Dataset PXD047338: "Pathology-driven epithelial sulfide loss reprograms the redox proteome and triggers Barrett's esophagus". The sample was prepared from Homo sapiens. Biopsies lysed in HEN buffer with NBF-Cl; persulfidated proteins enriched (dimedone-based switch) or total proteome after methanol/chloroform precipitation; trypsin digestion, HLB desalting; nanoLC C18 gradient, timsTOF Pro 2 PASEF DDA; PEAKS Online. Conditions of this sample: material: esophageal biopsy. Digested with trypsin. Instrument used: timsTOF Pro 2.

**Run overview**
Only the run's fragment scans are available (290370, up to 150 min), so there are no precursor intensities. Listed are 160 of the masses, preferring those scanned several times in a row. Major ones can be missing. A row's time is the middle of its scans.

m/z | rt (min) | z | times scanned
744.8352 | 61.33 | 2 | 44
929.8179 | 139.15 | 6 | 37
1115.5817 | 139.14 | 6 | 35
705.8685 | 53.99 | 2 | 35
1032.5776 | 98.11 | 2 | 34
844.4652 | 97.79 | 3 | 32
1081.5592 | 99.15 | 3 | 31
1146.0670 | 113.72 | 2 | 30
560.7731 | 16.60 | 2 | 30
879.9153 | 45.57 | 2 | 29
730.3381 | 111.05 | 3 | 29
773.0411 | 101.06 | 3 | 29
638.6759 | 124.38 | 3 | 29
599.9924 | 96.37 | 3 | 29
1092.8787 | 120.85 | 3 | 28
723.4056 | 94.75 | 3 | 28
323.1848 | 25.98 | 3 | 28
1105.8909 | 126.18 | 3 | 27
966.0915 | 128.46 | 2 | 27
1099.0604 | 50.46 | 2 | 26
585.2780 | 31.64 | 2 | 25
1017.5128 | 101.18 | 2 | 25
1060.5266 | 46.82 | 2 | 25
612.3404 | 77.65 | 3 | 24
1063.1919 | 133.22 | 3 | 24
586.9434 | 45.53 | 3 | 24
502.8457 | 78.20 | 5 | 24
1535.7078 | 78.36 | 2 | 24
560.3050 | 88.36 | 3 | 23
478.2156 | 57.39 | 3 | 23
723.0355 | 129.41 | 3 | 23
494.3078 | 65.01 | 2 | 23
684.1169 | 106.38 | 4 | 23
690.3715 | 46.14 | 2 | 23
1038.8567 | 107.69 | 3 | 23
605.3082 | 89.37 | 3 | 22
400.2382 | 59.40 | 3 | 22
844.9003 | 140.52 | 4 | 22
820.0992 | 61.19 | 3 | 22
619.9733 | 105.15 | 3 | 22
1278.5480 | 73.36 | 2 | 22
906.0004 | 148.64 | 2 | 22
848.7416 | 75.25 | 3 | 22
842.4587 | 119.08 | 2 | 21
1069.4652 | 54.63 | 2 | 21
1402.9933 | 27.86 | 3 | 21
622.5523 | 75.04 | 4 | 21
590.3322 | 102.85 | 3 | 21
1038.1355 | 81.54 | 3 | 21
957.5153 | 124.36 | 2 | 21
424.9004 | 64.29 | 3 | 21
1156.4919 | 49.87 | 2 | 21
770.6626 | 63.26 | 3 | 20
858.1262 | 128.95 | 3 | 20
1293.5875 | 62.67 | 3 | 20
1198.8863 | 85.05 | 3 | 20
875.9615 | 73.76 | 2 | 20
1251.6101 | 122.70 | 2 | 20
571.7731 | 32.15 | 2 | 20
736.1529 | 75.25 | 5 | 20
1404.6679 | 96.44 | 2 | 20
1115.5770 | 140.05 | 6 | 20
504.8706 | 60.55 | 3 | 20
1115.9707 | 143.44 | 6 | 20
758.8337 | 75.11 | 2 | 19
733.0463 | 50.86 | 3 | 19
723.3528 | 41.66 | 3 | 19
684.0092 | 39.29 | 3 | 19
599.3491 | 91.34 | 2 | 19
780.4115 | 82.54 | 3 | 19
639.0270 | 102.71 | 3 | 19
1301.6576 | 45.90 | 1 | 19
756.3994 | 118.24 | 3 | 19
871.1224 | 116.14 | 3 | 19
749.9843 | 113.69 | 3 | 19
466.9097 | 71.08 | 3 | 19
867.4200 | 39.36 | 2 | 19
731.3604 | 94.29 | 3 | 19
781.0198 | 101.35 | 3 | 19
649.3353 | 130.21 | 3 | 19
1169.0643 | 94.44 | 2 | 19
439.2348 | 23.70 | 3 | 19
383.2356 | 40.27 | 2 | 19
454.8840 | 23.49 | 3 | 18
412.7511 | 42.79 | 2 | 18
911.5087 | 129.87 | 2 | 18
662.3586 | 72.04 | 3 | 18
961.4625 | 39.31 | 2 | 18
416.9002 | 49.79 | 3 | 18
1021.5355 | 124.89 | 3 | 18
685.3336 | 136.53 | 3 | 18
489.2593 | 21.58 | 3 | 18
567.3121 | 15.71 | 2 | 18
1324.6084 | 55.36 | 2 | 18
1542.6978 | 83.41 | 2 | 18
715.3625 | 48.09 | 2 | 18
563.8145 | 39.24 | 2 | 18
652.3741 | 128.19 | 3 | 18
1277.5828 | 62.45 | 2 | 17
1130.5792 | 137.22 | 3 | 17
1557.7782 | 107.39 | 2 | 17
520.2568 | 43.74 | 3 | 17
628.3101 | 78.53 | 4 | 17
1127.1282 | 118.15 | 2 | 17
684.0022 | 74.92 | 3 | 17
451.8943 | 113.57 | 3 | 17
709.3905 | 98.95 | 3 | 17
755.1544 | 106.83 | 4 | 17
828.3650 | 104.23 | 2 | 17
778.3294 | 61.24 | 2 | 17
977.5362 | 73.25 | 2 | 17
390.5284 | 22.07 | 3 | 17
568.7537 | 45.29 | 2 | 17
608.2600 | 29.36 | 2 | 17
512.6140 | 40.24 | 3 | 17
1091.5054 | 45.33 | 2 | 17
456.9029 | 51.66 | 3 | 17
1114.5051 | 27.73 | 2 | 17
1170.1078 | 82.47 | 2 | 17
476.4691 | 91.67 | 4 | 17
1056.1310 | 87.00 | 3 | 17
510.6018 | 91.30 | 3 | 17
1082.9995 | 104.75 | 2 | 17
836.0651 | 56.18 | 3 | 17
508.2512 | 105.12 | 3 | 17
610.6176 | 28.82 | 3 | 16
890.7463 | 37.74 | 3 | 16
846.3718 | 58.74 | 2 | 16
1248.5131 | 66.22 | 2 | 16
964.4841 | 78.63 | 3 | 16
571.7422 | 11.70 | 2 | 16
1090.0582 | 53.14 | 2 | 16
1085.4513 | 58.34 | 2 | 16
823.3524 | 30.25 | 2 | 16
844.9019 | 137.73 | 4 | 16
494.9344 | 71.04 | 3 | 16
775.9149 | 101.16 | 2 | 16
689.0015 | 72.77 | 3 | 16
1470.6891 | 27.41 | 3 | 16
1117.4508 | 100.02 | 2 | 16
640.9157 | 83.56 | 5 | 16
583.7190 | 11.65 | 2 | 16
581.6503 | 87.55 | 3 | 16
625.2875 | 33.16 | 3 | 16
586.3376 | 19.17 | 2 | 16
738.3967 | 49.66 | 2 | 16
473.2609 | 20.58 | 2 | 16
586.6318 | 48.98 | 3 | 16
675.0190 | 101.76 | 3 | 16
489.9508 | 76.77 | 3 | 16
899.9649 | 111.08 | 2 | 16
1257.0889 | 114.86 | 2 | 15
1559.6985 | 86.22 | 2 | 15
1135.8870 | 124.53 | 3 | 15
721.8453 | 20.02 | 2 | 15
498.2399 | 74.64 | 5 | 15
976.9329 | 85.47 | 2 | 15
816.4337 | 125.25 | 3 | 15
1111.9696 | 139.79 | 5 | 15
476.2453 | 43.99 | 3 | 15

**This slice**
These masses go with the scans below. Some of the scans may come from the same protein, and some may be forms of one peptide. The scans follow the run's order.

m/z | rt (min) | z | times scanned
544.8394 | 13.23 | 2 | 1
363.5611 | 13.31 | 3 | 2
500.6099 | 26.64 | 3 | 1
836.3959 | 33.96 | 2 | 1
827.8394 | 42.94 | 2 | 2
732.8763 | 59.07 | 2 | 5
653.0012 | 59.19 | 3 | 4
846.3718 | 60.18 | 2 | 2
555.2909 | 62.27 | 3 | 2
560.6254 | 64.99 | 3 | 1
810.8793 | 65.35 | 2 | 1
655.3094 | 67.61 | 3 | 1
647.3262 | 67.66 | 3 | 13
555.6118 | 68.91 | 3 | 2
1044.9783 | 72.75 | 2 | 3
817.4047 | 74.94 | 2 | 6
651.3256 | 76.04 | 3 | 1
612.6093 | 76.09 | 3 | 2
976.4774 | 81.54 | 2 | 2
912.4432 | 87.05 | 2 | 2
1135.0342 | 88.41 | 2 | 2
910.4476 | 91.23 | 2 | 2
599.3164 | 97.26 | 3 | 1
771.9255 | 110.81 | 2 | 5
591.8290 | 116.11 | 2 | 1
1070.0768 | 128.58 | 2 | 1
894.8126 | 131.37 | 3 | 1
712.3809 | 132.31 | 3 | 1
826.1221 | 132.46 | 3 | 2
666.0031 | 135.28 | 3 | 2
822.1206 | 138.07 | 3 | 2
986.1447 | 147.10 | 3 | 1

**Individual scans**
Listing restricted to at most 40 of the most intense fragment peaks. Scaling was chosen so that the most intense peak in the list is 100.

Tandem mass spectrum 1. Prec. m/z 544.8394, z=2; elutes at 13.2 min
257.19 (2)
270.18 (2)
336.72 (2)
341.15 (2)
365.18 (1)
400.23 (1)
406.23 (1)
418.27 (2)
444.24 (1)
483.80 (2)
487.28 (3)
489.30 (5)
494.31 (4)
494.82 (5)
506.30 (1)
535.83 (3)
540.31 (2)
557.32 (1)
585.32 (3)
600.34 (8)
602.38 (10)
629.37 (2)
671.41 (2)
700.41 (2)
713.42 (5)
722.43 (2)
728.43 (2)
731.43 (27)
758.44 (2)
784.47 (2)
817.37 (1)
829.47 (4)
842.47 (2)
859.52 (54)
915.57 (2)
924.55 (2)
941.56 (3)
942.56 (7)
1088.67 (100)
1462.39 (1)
Fragment matches:
mz,ion
418.27,y4
489.30,y5
602.38,y6
731.43,y7
859.52,y8
494.31,y9++
487.28,b4
671.41,b6
758.44,b7
829.47,b8
942.56,b9
713.42,y7-H2O
406.23,b8-H2O++
924.55,b9-H2O
535.83,precursor-H2O++
1088.67,precursor
ID: TKKELASALK
Probability: 0.99
From: Annexin A2 (ANXA2, P07355) (or a close relative)

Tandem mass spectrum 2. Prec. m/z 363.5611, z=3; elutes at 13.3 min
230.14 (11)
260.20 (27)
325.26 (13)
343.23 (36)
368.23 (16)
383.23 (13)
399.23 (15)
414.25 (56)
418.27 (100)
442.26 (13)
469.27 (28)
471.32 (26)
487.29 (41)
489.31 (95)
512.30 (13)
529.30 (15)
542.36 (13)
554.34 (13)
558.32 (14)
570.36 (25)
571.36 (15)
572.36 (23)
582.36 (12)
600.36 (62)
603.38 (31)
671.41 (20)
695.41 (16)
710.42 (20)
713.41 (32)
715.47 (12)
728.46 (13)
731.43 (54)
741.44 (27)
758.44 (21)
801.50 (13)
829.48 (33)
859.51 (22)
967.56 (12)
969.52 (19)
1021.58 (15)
Same neutral mass as scan 1, at another charge and at about the same time. Shared peaks include that scan's b4, b6, b7, b8, y4, y5, y7 and y8.
Fragment matches:
mz,ion
260.20,y2
418.27,y4
489.31,y5
731.43,y7
859.51,y8
487.29,b4
600.36,b5
671.41,b6
758.44,b7
829.48,b8
713.41,y7-H2O
469.27,b4-H2O
582.36,b5-H2O
ID: TKKELASALK
Probability: 0.99
From: Annexin A2 (ANXA2, P07355) (or a close relative)

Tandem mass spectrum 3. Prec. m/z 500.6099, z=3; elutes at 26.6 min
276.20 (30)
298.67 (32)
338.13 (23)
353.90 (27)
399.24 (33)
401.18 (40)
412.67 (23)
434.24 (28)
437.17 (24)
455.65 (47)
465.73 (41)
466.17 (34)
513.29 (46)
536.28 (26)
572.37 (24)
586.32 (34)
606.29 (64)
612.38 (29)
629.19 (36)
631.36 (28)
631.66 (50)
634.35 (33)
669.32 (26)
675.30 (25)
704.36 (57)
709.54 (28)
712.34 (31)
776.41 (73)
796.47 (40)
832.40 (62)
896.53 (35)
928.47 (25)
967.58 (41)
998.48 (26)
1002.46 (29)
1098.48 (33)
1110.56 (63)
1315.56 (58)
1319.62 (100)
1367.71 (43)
Fragment matches:
mz,ion
704.36,y6
832.40,y8
796.47,b8
998.48,y10-H2O
ID: KKNLSPGAVESDVR
Probability: 0.60
Close rivals: none of these, 0.40
From: Coatomer subunit alpha (COPA, P53621), if the peptide is right

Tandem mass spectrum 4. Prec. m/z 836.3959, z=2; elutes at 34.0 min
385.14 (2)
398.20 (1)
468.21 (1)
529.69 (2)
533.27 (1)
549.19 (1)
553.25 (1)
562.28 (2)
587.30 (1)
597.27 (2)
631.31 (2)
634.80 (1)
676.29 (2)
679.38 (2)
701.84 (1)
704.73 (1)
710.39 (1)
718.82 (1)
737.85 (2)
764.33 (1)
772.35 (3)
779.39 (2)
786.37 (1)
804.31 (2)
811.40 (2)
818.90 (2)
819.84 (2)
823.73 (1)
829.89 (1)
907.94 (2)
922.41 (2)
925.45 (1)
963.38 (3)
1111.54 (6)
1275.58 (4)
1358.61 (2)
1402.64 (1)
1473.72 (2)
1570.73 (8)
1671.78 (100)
Fragment matches:
mz,ion
468.21,y4
925.45,y8
1111.54,y10
1402.64,y12
701.84,y12++
1570.73,y14
398.20,b4
676.29,b6
963.38,b9
1671.78,precursor
ID: TPAQYDASELKASM(+31.99)K
Probability: 0.30
Close rivals: none of these, 0.70
From: Annexin A2 (ANXA2, P07355) (or a close relative), if the peptide is right

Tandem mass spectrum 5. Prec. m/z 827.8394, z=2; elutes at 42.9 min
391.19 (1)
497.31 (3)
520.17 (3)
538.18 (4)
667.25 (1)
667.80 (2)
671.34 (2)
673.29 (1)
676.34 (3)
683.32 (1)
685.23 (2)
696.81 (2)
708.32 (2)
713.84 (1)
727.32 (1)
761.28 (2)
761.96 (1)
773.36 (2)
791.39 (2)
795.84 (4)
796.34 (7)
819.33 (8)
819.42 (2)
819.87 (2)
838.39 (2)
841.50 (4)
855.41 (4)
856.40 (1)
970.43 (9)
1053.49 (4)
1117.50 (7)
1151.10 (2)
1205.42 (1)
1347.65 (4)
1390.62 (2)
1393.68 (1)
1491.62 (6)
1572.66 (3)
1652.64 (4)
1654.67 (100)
Fragment matches:
mz,ion
855.41,y6
970.43,y7
1117.50,y8
1390.62,y11
1491.62,y12
538.18,b5
1205.42,b10
838.39,y6-NH3
520.17,b5-H2O
667.25,b6-H2O
795.84,precursor-CH4SO++
819.33,precursor-NH3++
1654.67,precursor
796.34,precursor-CH4SO++ isotope
ID: M(+31.99)TGSEFDFEEM(+15.99)KR
Probability: 0.90
From: Rab GDP dissociation inhibitor beta (GDI2, P50395)

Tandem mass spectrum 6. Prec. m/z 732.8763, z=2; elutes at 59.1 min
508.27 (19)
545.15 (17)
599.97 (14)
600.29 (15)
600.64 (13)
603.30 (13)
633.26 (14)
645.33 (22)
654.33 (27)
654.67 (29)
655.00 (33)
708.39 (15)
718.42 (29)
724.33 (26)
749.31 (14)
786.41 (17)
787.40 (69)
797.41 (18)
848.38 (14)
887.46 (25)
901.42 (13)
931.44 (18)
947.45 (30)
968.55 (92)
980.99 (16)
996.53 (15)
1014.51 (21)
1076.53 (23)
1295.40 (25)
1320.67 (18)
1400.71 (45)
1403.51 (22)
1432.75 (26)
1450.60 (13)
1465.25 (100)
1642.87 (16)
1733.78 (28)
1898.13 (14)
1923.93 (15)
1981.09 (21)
Fragment matches: none made
ID: no confident match

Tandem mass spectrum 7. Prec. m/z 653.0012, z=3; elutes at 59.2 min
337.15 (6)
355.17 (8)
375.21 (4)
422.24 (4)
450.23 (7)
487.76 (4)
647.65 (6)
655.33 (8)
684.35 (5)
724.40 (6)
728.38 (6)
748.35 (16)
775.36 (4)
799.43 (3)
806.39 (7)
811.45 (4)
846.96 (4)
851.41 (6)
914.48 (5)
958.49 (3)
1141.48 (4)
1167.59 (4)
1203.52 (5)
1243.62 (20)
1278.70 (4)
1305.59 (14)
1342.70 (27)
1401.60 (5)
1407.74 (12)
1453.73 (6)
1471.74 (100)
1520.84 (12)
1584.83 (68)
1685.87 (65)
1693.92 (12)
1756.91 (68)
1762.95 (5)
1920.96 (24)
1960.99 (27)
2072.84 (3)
Fragment matches:
mz,ion
748.35,y6
958.49,y8
1243.62,y10
1342.70,y11
1471.74,y12
1584.83,y13
1685.87,y14
1756.91,y15
914.48,y16++
1453.73,b13
1278.70,y11-CH4SO
1407.74,y12-CH4SO
355.17,b4-H2O
ID: EAATLEVERPLPM(+15.99)EVEK
Probability: 0.99
From: Hepatoma-derived growth factor (HDGF, P51858)

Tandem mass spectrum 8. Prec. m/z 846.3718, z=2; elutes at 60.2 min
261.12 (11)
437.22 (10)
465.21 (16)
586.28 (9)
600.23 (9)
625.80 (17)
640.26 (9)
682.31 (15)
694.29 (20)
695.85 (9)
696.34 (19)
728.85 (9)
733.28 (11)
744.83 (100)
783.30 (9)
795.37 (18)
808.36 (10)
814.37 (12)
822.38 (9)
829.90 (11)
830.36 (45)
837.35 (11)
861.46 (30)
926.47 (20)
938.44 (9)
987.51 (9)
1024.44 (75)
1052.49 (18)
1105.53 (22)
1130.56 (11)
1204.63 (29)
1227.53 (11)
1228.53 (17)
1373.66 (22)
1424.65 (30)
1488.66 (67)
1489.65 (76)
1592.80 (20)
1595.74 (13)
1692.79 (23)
Fragment matches:
mz,ion
795.37,y7
1052.49,y9
640.26,b5
682.31,y12-H2O++
837.35,precursor-H2O++
ID: M(+15.99)YTDIQEPM(+15.99)FSAAR
Probability: 0.60
Close rivals: none of these, 0.40
From: Ubiquilin-4 (UBQLN4, Q9NRR5), if the peptide is right

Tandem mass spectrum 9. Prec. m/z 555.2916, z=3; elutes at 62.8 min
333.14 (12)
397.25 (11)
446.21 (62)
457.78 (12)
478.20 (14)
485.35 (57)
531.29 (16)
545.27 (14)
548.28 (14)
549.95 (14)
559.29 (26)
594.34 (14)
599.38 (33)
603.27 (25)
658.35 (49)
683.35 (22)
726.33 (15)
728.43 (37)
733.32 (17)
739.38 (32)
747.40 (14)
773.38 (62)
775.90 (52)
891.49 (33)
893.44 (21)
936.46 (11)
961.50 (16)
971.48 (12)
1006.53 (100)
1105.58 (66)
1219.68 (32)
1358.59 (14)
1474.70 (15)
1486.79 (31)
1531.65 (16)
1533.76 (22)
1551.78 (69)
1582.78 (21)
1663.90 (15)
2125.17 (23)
Fragment matches:
mz,ion
599.38,y5
728.43,y6
891.49,y7
1006.53,y8
1105.58,y9
683.35,y11++
775.90,y13++
446.21,b4
559.29,b5
658.35,b6
773.38,b7
1486.79,y13-CH4SO
1533.76,y13-NH3
531.29,a5
ID: LGQM(+15.99)IVDYENPLKK
Probability: 0.99
From: Nck-associated protein 1 (NCKAP1, Q9Y2A7)

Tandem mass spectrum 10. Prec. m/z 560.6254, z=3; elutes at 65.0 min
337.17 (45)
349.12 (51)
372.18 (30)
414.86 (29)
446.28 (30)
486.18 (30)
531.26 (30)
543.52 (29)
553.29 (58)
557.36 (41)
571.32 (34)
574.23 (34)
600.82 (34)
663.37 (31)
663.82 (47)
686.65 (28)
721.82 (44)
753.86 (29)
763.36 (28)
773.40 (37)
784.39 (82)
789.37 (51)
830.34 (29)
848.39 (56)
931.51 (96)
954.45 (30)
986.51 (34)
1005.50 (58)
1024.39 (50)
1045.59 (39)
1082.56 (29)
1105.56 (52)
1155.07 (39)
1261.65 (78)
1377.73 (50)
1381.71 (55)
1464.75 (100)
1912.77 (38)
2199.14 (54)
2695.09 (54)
Fragment matches:
mz,ion
553.29,y9++
1381.71,y11
789.37,b7
ID: LGQM(+31.99)IVDYENPLKK
Probability: 0.25
Close rivals: SALRM(+15.99)HQRIHTGEK, 0.10; none of these, 0.65
From: Nck-associated protein 1 (NCKAP1, Q9Y2A7), if the peptide is right

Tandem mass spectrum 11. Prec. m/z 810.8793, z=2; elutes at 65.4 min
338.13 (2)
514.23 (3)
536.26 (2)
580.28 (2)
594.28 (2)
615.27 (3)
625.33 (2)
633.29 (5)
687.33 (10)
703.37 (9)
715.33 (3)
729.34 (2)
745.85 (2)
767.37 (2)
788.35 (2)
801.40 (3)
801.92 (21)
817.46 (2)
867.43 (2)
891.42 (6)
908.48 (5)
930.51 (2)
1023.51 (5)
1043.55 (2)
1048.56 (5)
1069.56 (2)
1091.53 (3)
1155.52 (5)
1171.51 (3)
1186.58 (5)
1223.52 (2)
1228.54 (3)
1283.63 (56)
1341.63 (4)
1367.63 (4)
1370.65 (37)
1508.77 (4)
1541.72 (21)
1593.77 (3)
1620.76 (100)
Fragment matches:
mz,ion
908.48,y7
1023.51,y8
1186.58,y9
1283.63,y10
1370.65,y11
767.37,y12++
338.13,b3
1620.76,precursor
ID: SYSPYDM(+31.99)LESIRK
Probability: 0.75
Close rivals: none of these, 0.25
From: Annexin A2 (ANXA2, P07355) (or a close relative), if the peptide is right

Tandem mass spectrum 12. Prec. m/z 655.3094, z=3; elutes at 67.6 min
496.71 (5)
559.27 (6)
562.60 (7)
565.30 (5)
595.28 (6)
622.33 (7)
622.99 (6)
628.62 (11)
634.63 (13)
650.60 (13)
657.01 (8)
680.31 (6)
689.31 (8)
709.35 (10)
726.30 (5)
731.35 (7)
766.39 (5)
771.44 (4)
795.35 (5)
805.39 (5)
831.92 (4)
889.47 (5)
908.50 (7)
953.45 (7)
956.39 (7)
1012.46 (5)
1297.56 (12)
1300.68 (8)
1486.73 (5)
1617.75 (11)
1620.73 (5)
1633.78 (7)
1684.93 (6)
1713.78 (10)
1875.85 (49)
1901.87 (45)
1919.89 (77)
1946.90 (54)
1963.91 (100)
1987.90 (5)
Fragment matches:
mz,ion
565.30,y4
622.33,y5
709.35,y6
1012.46,y9
689.31,y12++
726.30,b6
680.31,y12-H2O++
1617.75,y14-NH3
1963.91,precursor
ID: TDLEKDIISDTSGDFRK, carrying an aluminium ion in place of three protons (+23.958 Da) at an undetermined site
Probability: 0.40
Close rivals: none of these, 0.60
From: Annexin A2 (ANXA2, P07355) (or a close relative), if the peptide is right

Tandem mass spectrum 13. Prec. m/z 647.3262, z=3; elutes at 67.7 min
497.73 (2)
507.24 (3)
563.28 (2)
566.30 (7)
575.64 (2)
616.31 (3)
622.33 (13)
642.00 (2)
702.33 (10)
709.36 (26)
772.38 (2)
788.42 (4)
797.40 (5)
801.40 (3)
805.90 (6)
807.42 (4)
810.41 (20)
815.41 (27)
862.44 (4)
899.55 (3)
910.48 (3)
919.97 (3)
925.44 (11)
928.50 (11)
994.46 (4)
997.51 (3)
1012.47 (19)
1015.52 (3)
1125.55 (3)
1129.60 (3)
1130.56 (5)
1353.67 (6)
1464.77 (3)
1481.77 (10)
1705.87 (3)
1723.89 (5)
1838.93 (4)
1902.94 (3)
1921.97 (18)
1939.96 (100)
Fragment matches:
mz,ion
622.33,y5
709.36,y6
810.41,y7
925.44,y8
1012.47,y9
1125.55,y10
563.28,y10++
1353.67,y12
1481.77,y13
805.90,y14++
1723.89,y15
862.44,y15++
1838.93,y16
919.97,y16++
702.33,b6
815.41,b7
928.50,b8
1015.52,b9
1130.56,b10
616.31,b11++
994.46,y9-H2O
497.73,y9-H2O++
1705.87,y15-H2O
797.40,b7-H2O
910.48,b8-H2O
997.51,b9-H2O
1939.96,precursor
ID: TDLEKDIISDTSGDFRK
Probability: 0.99
From: Annexin A2 (ANXA2, P07355) (or a close relative)

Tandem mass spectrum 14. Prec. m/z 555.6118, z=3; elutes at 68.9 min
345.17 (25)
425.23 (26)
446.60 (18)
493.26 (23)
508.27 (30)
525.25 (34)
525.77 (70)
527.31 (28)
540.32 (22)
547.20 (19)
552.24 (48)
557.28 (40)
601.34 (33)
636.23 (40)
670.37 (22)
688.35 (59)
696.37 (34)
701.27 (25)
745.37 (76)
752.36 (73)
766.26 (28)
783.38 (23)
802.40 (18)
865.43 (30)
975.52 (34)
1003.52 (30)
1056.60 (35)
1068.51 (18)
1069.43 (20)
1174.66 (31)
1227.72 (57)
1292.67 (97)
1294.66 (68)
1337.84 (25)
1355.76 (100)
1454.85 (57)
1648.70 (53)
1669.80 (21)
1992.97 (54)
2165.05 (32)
Fragment matches:
mz,ion
552.24,y4
752.36,y6
865.43,y7
1292.67,y10
696.37,y11++
688.35,y6-CH4SO
525.25,y8-H2O++
745.37,y12-NH3++
ID: GTDVPKW(+15.99)ISIM(+15.99)TER
Probability: 0.35
Close rivals: GTDVP(+15.99)KWISIM(+15.99)TER, 0.05; none of these, 0.60
From: Annexin A2 (ANXA2, P07355) (or a close relative), if the peptide is right

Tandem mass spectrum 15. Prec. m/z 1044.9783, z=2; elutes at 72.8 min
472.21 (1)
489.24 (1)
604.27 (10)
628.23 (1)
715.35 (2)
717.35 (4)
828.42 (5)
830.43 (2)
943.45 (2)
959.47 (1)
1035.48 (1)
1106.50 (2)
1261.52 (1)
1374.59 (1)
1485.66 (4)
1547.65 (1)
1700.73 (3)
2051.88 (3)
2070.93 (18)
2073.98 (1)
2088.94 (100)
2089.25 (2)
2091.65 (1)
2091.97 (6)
Fragment matches:
mz,ion
489.24,y4
604.27,y5
717.35,y6
830.43,y7
1261.52,y10
1374.59,y11
472.21,b4
715.35,b7
828.42,b8
943.45,b9
1106.50,b10
1485.66,b13
2088.94,precursor
ID: RAEDGSVIDYELIDQDAR plus an aluminium ion in place of three protons (+23.958 Da), site not determined
Probability: 0.90
From: Annexin A2 (ANXA2, P07355)

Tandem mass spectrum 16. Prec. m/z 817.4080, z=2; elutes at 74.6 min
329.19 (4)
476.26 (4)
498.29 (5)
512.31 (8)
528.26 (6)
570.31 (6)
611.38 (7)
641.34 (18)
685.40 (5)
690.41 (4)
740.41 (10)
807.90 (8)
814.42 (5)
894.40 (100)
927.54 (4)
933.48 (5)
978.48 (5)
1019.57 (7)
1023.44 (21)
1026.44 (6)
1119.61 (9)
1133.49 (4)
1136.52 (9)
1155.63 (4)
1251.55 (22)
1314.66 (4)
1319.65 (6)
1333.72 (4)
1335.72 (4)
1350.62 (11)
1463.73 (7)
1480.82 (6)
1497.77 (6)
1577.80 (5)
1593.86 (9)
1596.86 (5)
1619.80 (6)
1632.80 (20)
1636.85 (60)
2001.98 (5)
Fragment matches:
mz,ion
894.40,y8
1023.44,y9
1136.52,y10
1251.55,y11
1350.62,y12
498.29,b5
611.38,b6
740.41,b7
ID: AVLVDLEP(+15.99)GTM(+15.99)DSVR
Probability: 0.35
Close rivals: none of these, 0.65
From: Tubulin beta-4B chain (TUBB4B, P68371) (or a close relative), if the peptide is right

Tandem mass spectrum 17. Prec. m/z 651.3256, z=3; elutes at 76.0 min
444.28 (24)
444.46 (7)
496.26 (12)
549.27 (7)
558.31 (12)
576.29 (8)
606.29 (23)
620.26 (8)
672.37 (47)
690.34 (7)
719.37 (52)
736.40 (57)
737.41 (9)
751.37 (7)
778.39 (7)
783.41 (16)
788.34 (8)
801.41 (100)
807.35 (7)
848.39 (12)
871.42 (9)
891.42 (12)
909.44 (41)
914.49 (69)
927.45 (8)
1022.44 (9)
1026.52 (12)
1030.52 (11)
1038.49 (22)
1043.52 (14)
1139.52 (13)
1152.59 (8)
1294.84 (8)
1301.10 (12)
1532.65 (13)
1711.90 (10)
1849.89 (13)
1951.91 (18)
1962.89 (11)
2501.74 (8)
Fragment matches:
mz,ion
444.28,y4
558.31,y5
672.37,y6
801.41,y7
914.49,y8
1043.52,y9
549.27,b5
606.29,b6
719.37,b7
909.44,b8
1038.49,b9
576.29,b10++
783.41,y7-H2O
1026.52,y9-NH3
891.42,b8-H2O
ID: KGFSEGLW(+3.99)EIENNPTVK
Probability: 0.90
From: Hepatoma-derived growth factor (HDGF, P51858)

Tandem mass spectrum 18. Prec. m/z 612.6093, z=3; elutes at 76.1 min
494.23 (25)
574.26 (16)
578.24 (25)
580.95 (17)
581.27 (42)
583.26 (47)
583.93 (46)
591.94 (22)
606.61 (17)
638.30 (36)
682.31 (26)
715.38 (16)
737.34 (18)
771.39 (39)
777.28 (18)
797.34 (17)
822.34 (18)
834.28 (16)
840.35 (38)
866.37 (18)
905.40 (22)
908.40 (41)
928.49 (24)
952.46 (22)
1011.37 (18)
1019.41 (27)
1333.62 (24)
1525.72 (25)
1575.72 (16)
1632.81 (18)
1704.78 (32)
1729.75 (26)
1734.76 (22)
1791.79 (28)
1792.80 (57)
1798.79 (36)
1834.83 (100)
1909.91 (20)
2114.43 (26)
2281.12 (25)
Fragment matches:
mz,ion
494.23,y4
581.27,y5
682.31,y6
797.34,y7
1734.76,y15
952.46,b8
866.37,y8-H2O
822.34,b7-NH3
606.61,precursor-H2O+++
ID: TDLEKDIISDTSGDFR plus an aluminium ion in place of three protons (+23.958 Da), site not determined
Probability: 0.40
Close rivals: none of these, 0.60
From: Annexin A2 (ANXA2, P07355) (or a close relative), if the peptide is right

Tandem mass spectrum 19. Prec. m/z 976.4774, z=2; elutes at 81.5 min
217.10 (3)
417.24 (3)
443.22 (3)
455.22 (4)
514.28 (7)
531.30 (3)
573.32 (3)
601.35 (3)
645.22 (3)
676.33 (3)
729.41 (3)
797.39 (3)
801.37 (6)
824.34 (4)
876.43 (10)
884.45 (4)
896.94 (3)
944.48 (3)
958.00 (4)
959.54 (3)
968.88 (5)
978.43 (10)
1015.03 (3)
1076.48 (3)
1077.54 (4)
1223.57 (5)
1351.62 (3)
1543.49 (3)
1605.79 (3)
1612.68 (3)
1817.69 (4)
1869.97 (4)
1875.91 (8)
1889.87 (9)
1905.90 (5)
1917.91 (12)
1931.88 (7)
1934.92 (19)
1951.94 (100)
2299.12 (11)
Fragment matches:
mz,ion
417.24,y3
1223.57,y10
1351.62,y11
676.33,y11++
514.28,b5
876.43,b8
1076.48,b10
1605.79,y14-NH3
1951.94,precursor
ID: LTDLASQM(+15.99)AEM(+15.99)QLAELR
Probability: 0.90
From: SPATS2-like protein (SPATS2L, Q9NUQ6)

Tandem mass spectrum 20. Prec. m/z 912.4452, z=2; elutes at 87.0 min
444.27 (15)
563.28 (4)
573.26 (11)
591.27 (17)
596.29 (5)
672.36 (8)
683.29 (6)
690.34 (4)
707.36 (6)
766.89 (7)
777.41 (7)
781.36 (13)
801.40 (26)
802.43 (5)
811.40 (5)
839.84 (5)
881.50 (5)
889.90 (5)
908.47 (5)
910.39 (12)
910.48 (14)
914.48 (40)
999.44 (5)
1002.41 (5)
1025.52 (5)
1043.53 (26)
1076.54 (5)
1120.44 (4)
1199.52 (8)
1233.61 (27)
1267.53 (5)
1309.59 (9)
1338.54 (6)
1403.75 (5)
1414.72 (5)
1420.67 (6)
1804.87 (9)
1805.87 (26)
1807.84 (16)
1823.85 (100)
Fragment matches:
mz,ion
672.36,y6
801.40,y7
914.48,y8
1043.53,y9
1233.61,y10
766.89,y13++
591.27,b6
781.36,b7
910.39,b8
1025.52,y9-H2O
573.26,b6-H2O
563.28,a6
ID: GFSEGLW(+3.99)EIENNPTVK
Probability: 0.40
Close rivals: none of these, 0.60
From: Hepatoma-derived growth factor (HDGF, P51858), if the peptide is right

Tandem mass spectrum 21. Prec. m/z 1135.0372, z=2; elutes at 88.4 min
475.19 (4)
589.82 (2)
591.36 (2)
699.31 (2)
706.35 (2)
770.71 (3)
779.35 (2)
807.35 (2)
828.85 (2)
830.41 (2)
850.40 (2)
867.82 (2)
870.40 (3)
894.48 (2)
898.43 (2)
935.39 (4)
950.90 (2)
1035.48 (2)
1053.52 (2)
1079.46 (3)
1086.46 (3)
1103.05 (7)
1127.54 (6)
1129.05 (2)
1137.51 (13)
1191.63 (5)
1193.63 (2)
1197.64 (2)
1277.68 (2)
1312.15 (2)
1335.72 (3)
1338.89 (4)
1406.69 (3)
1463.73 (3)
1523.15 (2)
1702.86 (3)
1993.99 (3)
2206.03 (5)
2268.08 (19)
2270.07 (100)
Fragment matches:
mz,ion
591.36,y5
1277.68,y11
1463.73,y13
1053.52,y19++
935.39,b8
1079.46,b10
1103.05,precursor-CH4SO++
ID: M(+31.99)QAQAMLEGSPQLNM(+15.99)VGLFR
Probability: 0.20
Close rivals: MQAQAM(+31.99)LEGSPQLNM(+15.99)VGLFR, 0.20; none of these, 0.60
From: Mitochondrial adenyl nucleotide antiporter SLC25A24 (SLC25A24, Q6NUK1), if the peptide is right

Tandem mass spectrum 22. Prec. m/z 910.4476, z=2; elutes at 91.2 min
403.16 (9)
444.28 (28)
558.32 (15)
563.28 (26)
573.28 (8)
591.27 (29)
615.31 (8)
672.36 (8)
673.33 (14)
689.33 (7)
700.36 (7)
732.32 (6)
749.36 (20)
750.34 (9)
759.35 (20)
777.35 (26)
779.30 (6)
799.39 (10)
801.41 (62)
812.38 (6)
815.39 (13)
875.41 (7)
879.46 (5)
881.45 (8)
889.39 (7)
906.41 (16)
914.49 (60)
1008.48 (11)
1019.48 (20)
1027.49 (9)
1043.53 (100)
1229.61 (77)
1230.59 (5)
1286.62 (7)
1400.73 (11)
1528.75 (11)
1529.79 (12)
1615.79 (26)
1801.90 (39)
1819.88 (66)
Relative to scan 17, the neutral mass is about 132.07 Da lighter. Recurring here: scan 17's y4, y5, y6, y7, y8 and y9. Moved by the same mass: that scan's b8 to 777.35 (b7 here).
Fragment matches:
mz,ion
444.28,y4
558.32,y5
672.36,y6
801.41,y7
914.49,y8
1043.53,y9
1229.61,y10
615.31,y10++
700.36,y12++
1528.75,y13
1615.79,y14
591.27,b6
777.35,b7
1019.48,b9
799.39,y14-H2O++
403.16,b4-H2O
563.28,a6
749.36,a7
1819.88,precursor
ID: GFSEGLWEIENNPTVK
Probability: 0.99
From: Hepatoma-derived growth factor (HDGF, P51858)

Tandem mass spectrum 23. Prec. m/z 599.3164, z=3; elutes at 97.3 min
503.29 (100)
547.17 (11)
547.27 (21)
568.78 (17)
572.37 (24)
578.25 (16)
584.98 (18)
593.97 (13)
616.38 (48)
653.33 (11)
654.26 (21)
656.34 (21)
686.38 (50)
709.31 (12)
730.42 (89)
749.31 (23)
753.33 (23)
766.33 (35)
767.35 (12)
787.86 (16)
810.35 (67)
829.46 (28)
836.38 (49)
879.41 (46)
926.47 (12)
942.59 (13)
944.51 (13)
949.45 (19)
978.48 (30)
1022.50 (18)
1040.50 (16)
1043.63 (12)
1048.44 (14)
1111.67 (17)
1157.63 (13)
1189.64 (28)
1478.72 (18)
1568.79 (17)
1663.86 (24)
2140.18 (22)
Fragment matches:
mz,ion
503.29,y4
616.38,y5
730.42,y6
942.59,y8
1043.63,y9
654.26,b6
753.33,b7
836.38,b8-H2O
949.45,b9-H2O
ID: TKGVDEVTIVNILTNR and an aluminium ion in place of three protons (+23.958 Da), position not fixed by the fragments
Probability: 0.40
Close rivals: none of these, 0.60
From: Annexin A2 (ANXA2, P07355), if the peptide is right

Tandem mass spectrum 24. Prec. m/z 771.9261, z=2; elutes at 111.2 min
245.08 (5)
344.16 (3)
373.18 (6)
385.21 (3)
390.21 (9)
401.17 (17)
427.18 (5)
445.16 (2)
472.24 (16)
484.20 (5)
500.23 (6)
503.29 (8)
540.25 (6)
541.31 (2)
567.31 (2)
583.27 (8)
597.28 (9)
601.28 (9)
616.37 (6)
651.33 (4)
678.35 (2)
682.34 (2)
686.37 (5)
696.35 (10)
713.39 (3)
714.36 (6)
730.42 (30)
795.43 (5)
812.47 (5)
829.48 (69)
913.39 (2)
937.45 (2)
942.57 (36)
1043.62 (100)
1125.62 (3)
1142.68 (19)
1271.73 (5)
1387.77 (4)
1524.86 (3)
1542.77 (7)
Fragment matches:
mz,ion
390.21,y3
503.29,y4
616.37,y5
730.42,y6
829.48,y7
942.57,y8
1043.62,y9
1142.68,y10
1271.73,y11
401.17,b4
500.23,b5
601.28,b6
714.36,b7
373.18,y3-NH3
713.39,y6-NH3
583.27,b6-H2O
696.35,b7-H2O
795.43,b8-H2O
686.37,a7
245.08,internal DE
ID: GVDEVTIVNILTNR
Probability: 0.99
From: Annexin A2 (ANXA2, P07355)

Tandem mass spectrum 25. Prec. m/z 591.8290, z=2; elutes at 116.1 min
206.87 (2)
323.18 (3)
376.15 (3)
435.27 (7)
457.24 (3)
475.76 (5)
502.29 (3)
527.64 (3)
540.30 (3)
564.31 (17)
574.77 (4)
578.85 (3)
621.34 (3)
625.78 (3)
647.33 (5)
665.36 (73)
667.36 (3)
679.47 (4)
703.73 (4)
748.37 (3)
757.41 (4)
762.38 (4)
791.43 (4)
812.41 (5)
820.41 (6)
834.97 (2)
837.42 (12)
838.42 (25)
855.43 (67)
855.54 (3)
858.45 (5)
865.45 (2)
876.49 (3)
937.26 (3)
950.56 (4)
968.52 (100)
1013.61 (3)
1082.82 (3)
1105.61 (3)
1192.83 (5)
Fragment matches:
mz,ion
435.27,y3
564.31,y4
665.36,y5
855.43,y6
968.52,y7
748.37,b6
837.42,y6-H2O
838.42,y6-NH3
475.76,y7-H2O++
ID: TLLW(+3.99)TELFR
Probability: 0.90
From: NADH dehydrogenase [ubiquinone] iron-sulfur protein 8, mitochondrial (NDUFS8, O00217)

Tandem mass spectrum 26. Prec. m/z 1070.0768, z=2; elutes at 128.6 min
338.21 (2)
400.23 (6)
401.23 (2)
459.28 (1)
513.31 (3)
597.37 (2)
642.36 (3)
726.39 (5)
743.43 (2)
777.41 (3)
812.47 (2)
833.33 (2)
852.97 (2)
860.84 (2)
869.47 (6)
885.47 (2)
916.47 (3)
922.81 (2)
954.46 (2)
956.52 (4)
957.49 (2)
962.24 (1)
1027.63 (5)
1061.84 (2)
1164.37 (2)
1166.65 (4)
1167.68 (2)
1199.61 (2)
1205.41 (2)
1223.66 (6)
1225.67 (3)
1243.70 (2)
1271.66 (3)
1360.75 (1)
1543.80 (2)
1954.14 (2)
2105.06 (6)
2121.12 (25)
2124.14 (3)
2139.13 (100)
Fragment matches:
mz,ion
400.23,y3
513.31,y4
642.36,y5
812.47,y7
869.47,y8
956.52,y9
1166.65,y11
1223.66,y12
726.39,b6
916.47,b7
338.21,b3-NH3
2139.13,precursor
ID: QLLLEEW(+3.99)GPLSGGLELPQR
Probability: 0.90
From: F-box only protein 50 (NCCRP1, Q6ZVX7)

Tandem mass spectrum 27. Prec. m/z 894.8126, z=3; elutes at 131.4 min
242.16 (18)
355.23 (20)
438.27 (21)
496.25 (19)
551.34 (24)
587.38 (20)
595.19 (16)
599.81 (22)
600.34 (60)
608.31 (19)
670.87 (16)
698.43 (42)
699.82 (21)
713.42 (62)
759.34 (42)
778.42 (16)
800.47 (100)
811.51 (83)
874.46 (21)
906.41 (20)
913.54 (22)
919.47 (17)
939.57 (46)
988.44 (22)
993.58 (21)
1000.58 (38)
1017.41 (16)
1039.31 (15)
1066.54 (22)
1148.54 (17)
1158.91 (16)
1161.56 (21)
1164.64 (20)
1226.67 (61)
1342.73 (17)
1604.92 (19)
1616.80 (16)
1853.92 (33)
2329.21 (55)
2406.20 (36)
Fragment matches:
mz,ion
600.34,y5
713.42,y6
800.47,y7
913.54,y8
1000.58,y9
1226.67,y11
670.87,y12++
1066.54,y18++
355.23,b3
551.34,b5
698.43,b6
811.51,b7
939.57,b8
1342.73,b11
1853.92,y16-H2O
438.27,internal QLPV
ID: LQLPVFLQQM(+15.99)QNPESLSILTNPR
Probability: 0.99
From: Ubiquilin-4 (UBQLN4, Q9NRR5)

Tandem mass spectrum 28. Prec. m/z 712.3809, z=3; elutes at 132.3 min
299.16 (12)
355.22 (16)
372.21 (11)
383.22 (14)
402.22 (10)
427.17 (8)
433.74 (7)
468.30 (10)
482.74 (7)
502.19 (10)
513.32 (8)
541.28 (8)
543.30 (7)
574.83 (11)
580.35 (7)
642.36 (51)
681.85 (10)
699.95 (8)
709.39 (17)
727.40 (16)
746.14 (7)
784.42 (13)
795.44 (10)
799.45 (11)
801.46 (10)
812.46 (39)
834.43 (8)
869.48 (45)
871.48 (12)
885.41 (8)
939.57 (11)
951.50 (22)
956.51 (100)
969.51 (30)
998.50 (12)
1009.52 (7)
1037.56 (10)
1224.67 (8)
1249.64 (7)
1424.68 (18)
Compared with scan 26, this peptide measures about 4.02 Da lighter. Recurring here: that scan's y4, y5, y7, y8 and y9.
Fragment matches:
mz,ion
513.32,y4
642.36,y5
812.46,y7
869.48,y8
956.51,y9
834.43,y15++
969.51,b8
795.44,y7-NH3
574.83,y11-H2O++
951.50,b8-H2O
1249.64,b11-NH3
ID: QLLLEEWGPLSGGLELPQR
Probability: 0.90
From: F-box only protein 50 (NCCRP1, Q6ZVX7)

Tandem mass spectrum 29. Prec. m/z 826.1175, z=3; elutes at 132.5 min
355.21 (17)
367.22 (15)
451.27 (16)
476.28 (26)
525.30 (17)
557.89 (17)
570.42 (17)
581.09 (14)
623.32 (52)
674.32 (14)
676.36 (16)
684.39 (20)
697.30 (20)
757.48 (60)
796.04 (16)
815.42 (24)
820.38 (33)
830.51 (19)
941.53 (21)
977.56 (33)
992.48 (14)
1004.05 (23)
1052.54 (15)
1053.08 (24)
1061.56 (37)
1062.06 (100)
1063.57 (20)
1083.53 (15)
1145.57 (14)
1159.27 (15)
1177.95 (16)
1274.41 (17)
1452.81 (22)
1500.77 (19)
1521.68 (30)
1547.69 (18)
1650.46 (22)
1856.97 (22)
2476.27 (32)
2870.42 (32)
Fragment matches:
mz,ion
757.48,y7
1856.97,y16
1061.56,y19++
830.51,b8
977.56,b9
941.53,y8-H2O
815.42,y14-NH3++
1004.05,y18-H2O++
1052.54,y19-H2O++
1500.77,b14-NH3
623.32,internal PPAPIM(+15.99)
ID: LLQPPAPIM(+15.99)PLDTNW(+15.99)PLLTVSK
Probability: 0.30
Close rivals: none of these, 0.70
From: Coatomer subunit alpha (COPA, P53621), if the peptide is right

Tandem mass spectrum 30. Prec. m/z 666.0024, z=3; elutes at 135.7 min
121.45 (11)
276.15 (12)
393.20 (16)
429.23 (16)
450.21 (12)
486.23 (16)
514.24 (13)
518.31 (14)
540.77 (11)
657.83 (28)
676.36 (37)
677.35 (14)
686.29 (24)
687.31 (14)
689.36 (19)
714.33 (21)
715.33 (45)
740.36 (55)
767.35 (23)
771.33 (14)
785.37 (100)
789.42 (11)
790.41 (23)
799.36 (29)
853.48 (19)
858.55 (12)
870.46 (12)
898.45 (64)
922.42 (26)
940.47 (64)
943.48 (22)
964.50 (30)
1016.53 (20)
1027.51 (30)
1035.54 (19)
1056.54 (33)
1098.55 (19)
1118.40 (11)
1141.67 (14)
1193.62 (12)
Fragment matches:
mz,ion
276.15,y2
740.36,y6
940.47,y8
1027.51,y9
1098.55,y10
514.24,b5
714.33,b7
785.37,b8
898.45,b9
676.36,y6-CH4SO
1193.62,y11-H2O
767.35,b8-H2O
ID: VPSTEAEALASSLM(+15.99)GLFEK
Probability: 0.90
From: Rab GDP dissociation inhibitor beta (GDI2, P50395)

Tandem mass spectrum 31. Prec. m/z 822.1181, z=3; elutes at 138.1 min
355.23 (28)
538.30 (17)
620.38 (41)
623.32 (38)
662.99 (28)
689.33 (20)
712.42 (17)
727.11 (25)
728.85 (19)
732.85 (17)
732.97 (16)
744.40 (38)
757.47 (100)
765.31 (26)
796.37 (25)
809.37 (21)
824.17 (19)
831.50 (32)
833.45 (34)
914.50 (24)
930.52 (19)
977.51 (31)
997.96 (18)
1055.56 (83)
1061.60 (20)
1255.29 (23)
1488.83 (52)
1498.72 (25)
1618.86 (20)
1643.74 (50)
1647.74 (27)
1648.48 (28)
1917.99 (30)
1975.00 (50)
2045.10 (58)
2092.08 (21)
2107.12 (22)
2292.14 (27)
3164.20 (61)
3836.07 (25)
Fragment matches:
mz,ion
757.47,y7
1061.60,y9
744.40,y13++
1055.56,y19++
355.23,b3
620.38,b6
1917.99,b17
930.52,y8-NH3
2092.08,y19-H2O
623.32,internal PPAPIM(+15.99)
ID: LLQPPAPIM(+15.99)PLDTNW(+3.99)PLLTVSK
Probability: 0.30
Close rivals: LLQPPAP(+15.99)IMPLDTNW(+3.99)PLLTVSK, 0.05; none of these, 0.65
From: Coatomer subunit alpha (COPA, P53621), if the peptide is right

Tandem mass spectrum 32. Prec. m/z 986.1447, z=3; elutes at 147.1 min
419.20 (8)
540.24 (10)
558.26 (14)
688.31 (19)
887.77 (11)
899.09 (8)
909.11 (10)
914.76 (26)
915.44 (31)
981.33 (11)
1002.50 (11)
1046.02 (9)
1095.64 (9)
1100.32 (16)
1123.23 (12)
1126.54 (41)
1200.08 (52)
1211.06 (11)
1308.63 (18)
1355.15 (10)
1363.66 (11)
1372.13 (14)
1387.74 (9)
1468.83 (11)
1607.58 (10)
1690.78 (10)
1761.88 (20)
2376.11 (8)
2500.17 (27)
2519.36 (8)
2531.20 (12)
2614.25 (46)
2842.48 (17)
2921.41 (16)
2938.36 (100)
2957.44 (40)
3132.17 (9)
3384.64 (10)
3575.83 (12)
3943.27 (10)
Fragment matches:
mz,ion
1690.78,y15
1761.88,y16
1126.54,y20++
1200.08,y21++
2500.17,y22
2614.25,y23
558.26,b5
540.24,b5-H2O
ID: DVQNTFYDIVAELGAM(+15.99)EHAQAVDYIK
Probability: 0.60
Close rivals: none of these, 0.40
From: NADPH--cytochrome P450 reductase (POR, P16435), if the peptide is right

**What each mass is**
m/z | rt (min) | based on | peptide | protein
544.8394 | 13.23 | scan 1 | TKKELASALK | ANXA2 (or a close relative)
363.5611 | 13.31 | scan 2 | TKKELASALK | ANXA2 (or a close relative)
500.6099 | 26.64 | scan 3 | KKNLSPGAVESDVR (uncertain) | COPA, if the peptide is right
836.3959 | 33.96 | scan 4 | TPAQYDASELKASM(+31.99)K (only a guess) | ANXA2 (or a close relative), if the peptide is right
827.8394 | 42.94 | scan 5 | M(+31.99)TGSEFDFEEM(+15.99)KR | GDI2
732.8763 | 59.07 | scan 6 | unlabelled | -
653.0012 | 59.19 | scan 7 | EAATLEVERPLPM(+15.99)EVEK | HDGF
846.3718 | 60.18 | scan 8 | M(+15.99)YTDIQEPM(+15.99)FSAAR (uncertain) | UBQLN4, if the peptide is right
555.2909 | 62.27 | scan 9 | LGQM(+15.99)IVDYENPLKK | NCKAP1
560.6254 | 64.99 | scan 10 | LGQM(+31.99)IVDYENPLKK (only a guess) | NCKAP1, if the peptide is right
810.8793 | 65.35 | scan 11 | SYSPYDM(+31.99)LESIRK (uncertain) | ANXA2 (or a close relative), if the peptide is right
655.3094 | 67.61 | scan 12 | TDLEKDIISDTSGDFRK and an aluminium ion in place of three protons (+23.958 Da), position not fixed by the fragments (only a guess) | ANXA2 (or a close relative), if the peptide is right
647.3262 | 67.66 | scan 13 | TDLEKDIISDTSGDFRK | ANXA2 (or a close relative)
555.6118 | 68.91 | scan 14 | GTDVPKW(+15.99)ISIM(+15.99)TER (only a guess) | ANXA2 (or a close relative), if the peptide is right
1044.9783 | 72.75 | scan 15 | RAEDGSVIDYELIDQDAR with an aluminium ion in place of three protons (+23.958 Da); the site is not settled | ANXA2
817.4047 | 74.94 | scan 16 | AVLVDLEP(+15.99)GTM(+15.99)DSVR (only a guess) | TUBB4B (or a close relative), if the peptide is right
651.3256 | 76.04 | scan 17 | KGFSEGLW(+3.99)EIENNPTVK | HDGF
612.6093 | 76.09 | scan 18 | TDLEKDIISDTSGDFR + an aluminium ion in place of three protons (+23.958 Da) (site open) (only a guess) | ANXA2 (or a close relative), if the peptide is right
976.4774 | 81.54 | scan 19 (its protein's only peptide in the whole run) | LTDLASQM(+15.99)AEM(+15.99)QLAELR | SPATS2L (rests on one peptide)
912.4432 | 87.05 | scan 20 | GFSEGLW(+3.99)EIENNPTVK (only a guess) | HDGF, if the peptide is right
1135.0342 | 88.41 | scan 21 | M(+31.99)QAQAMLEGSPQLNM(+15.99)VGLFR (only a guess) | SLC25A24, if the peptide is right
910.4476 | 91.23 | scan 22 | GFSEGLWEIENNPTVK | HDGF
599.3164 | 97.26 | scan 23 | TKGVDEVTIVNILTNR + an aluminium ion in place of three protons (+23.958 Da) (site open) (only a guess) | ANXA2, if the peptide is right
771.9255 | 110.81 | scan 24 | GVDEVTIVNILTNR | ANXA2
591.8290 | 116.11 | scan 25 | TLLW(+3.99)TELFR | NDUFS8
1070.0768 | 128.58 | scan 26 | QLLLEEW(+3.99)GPLSGGLELPQR | NCCRP1
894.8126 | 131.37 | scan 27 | LQLPVFLQQM(+15.99)QNPESLSILTNPR | UBQLN4
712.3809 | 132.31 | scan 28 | QLLLEEWGPLSGGLELPQR | NCCRP1
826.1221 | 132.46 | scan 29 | LLQPPAPIM(+15.99)PLDTNW(+15.99)PLLTVSK (only a guess) | COPA, if the peptide is right
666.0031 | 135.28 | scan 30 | VPSTEAEALASSLM(+15.99)GLFEK | GDI2
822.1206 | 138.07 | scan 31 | LLQPPAPIM(+15.99)PLDTNW(+3.99)PLLTVSK (only a guess) | COPA, if the peptide is right
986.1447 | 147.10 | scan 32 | DVQNTFYDIVAELGAM(+15.99)EHAQAVDYIK (uncertain) | POR, if the peptide is right

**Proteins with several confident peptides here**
- Scans 1, 2, 13, 15 and 24: 4 peptides of Annexin A2 (ANXA2, P07355). These scans cover residues 50-63, 79-88, 153-169 and 179-196 of its 339 residues. 2 of the peptides could also come from a close relative. Scans 4, 11, 12, 14, 18 and 23 may belong here too.
- Scans 5 and 30: 2 peptides of Rab GDP dissociation inhibitor beta (GDI2, P50395). These scans cover residues 119-137 and 424-436 of its 445 residues.
- Scans 7, 17 and 22: 3 peptides of Hepatoma-derived growth factor (HDGF, P51858). These scans cover residues 80-96 and 181-197 of its 240 residues. Scan 20 may belong here too.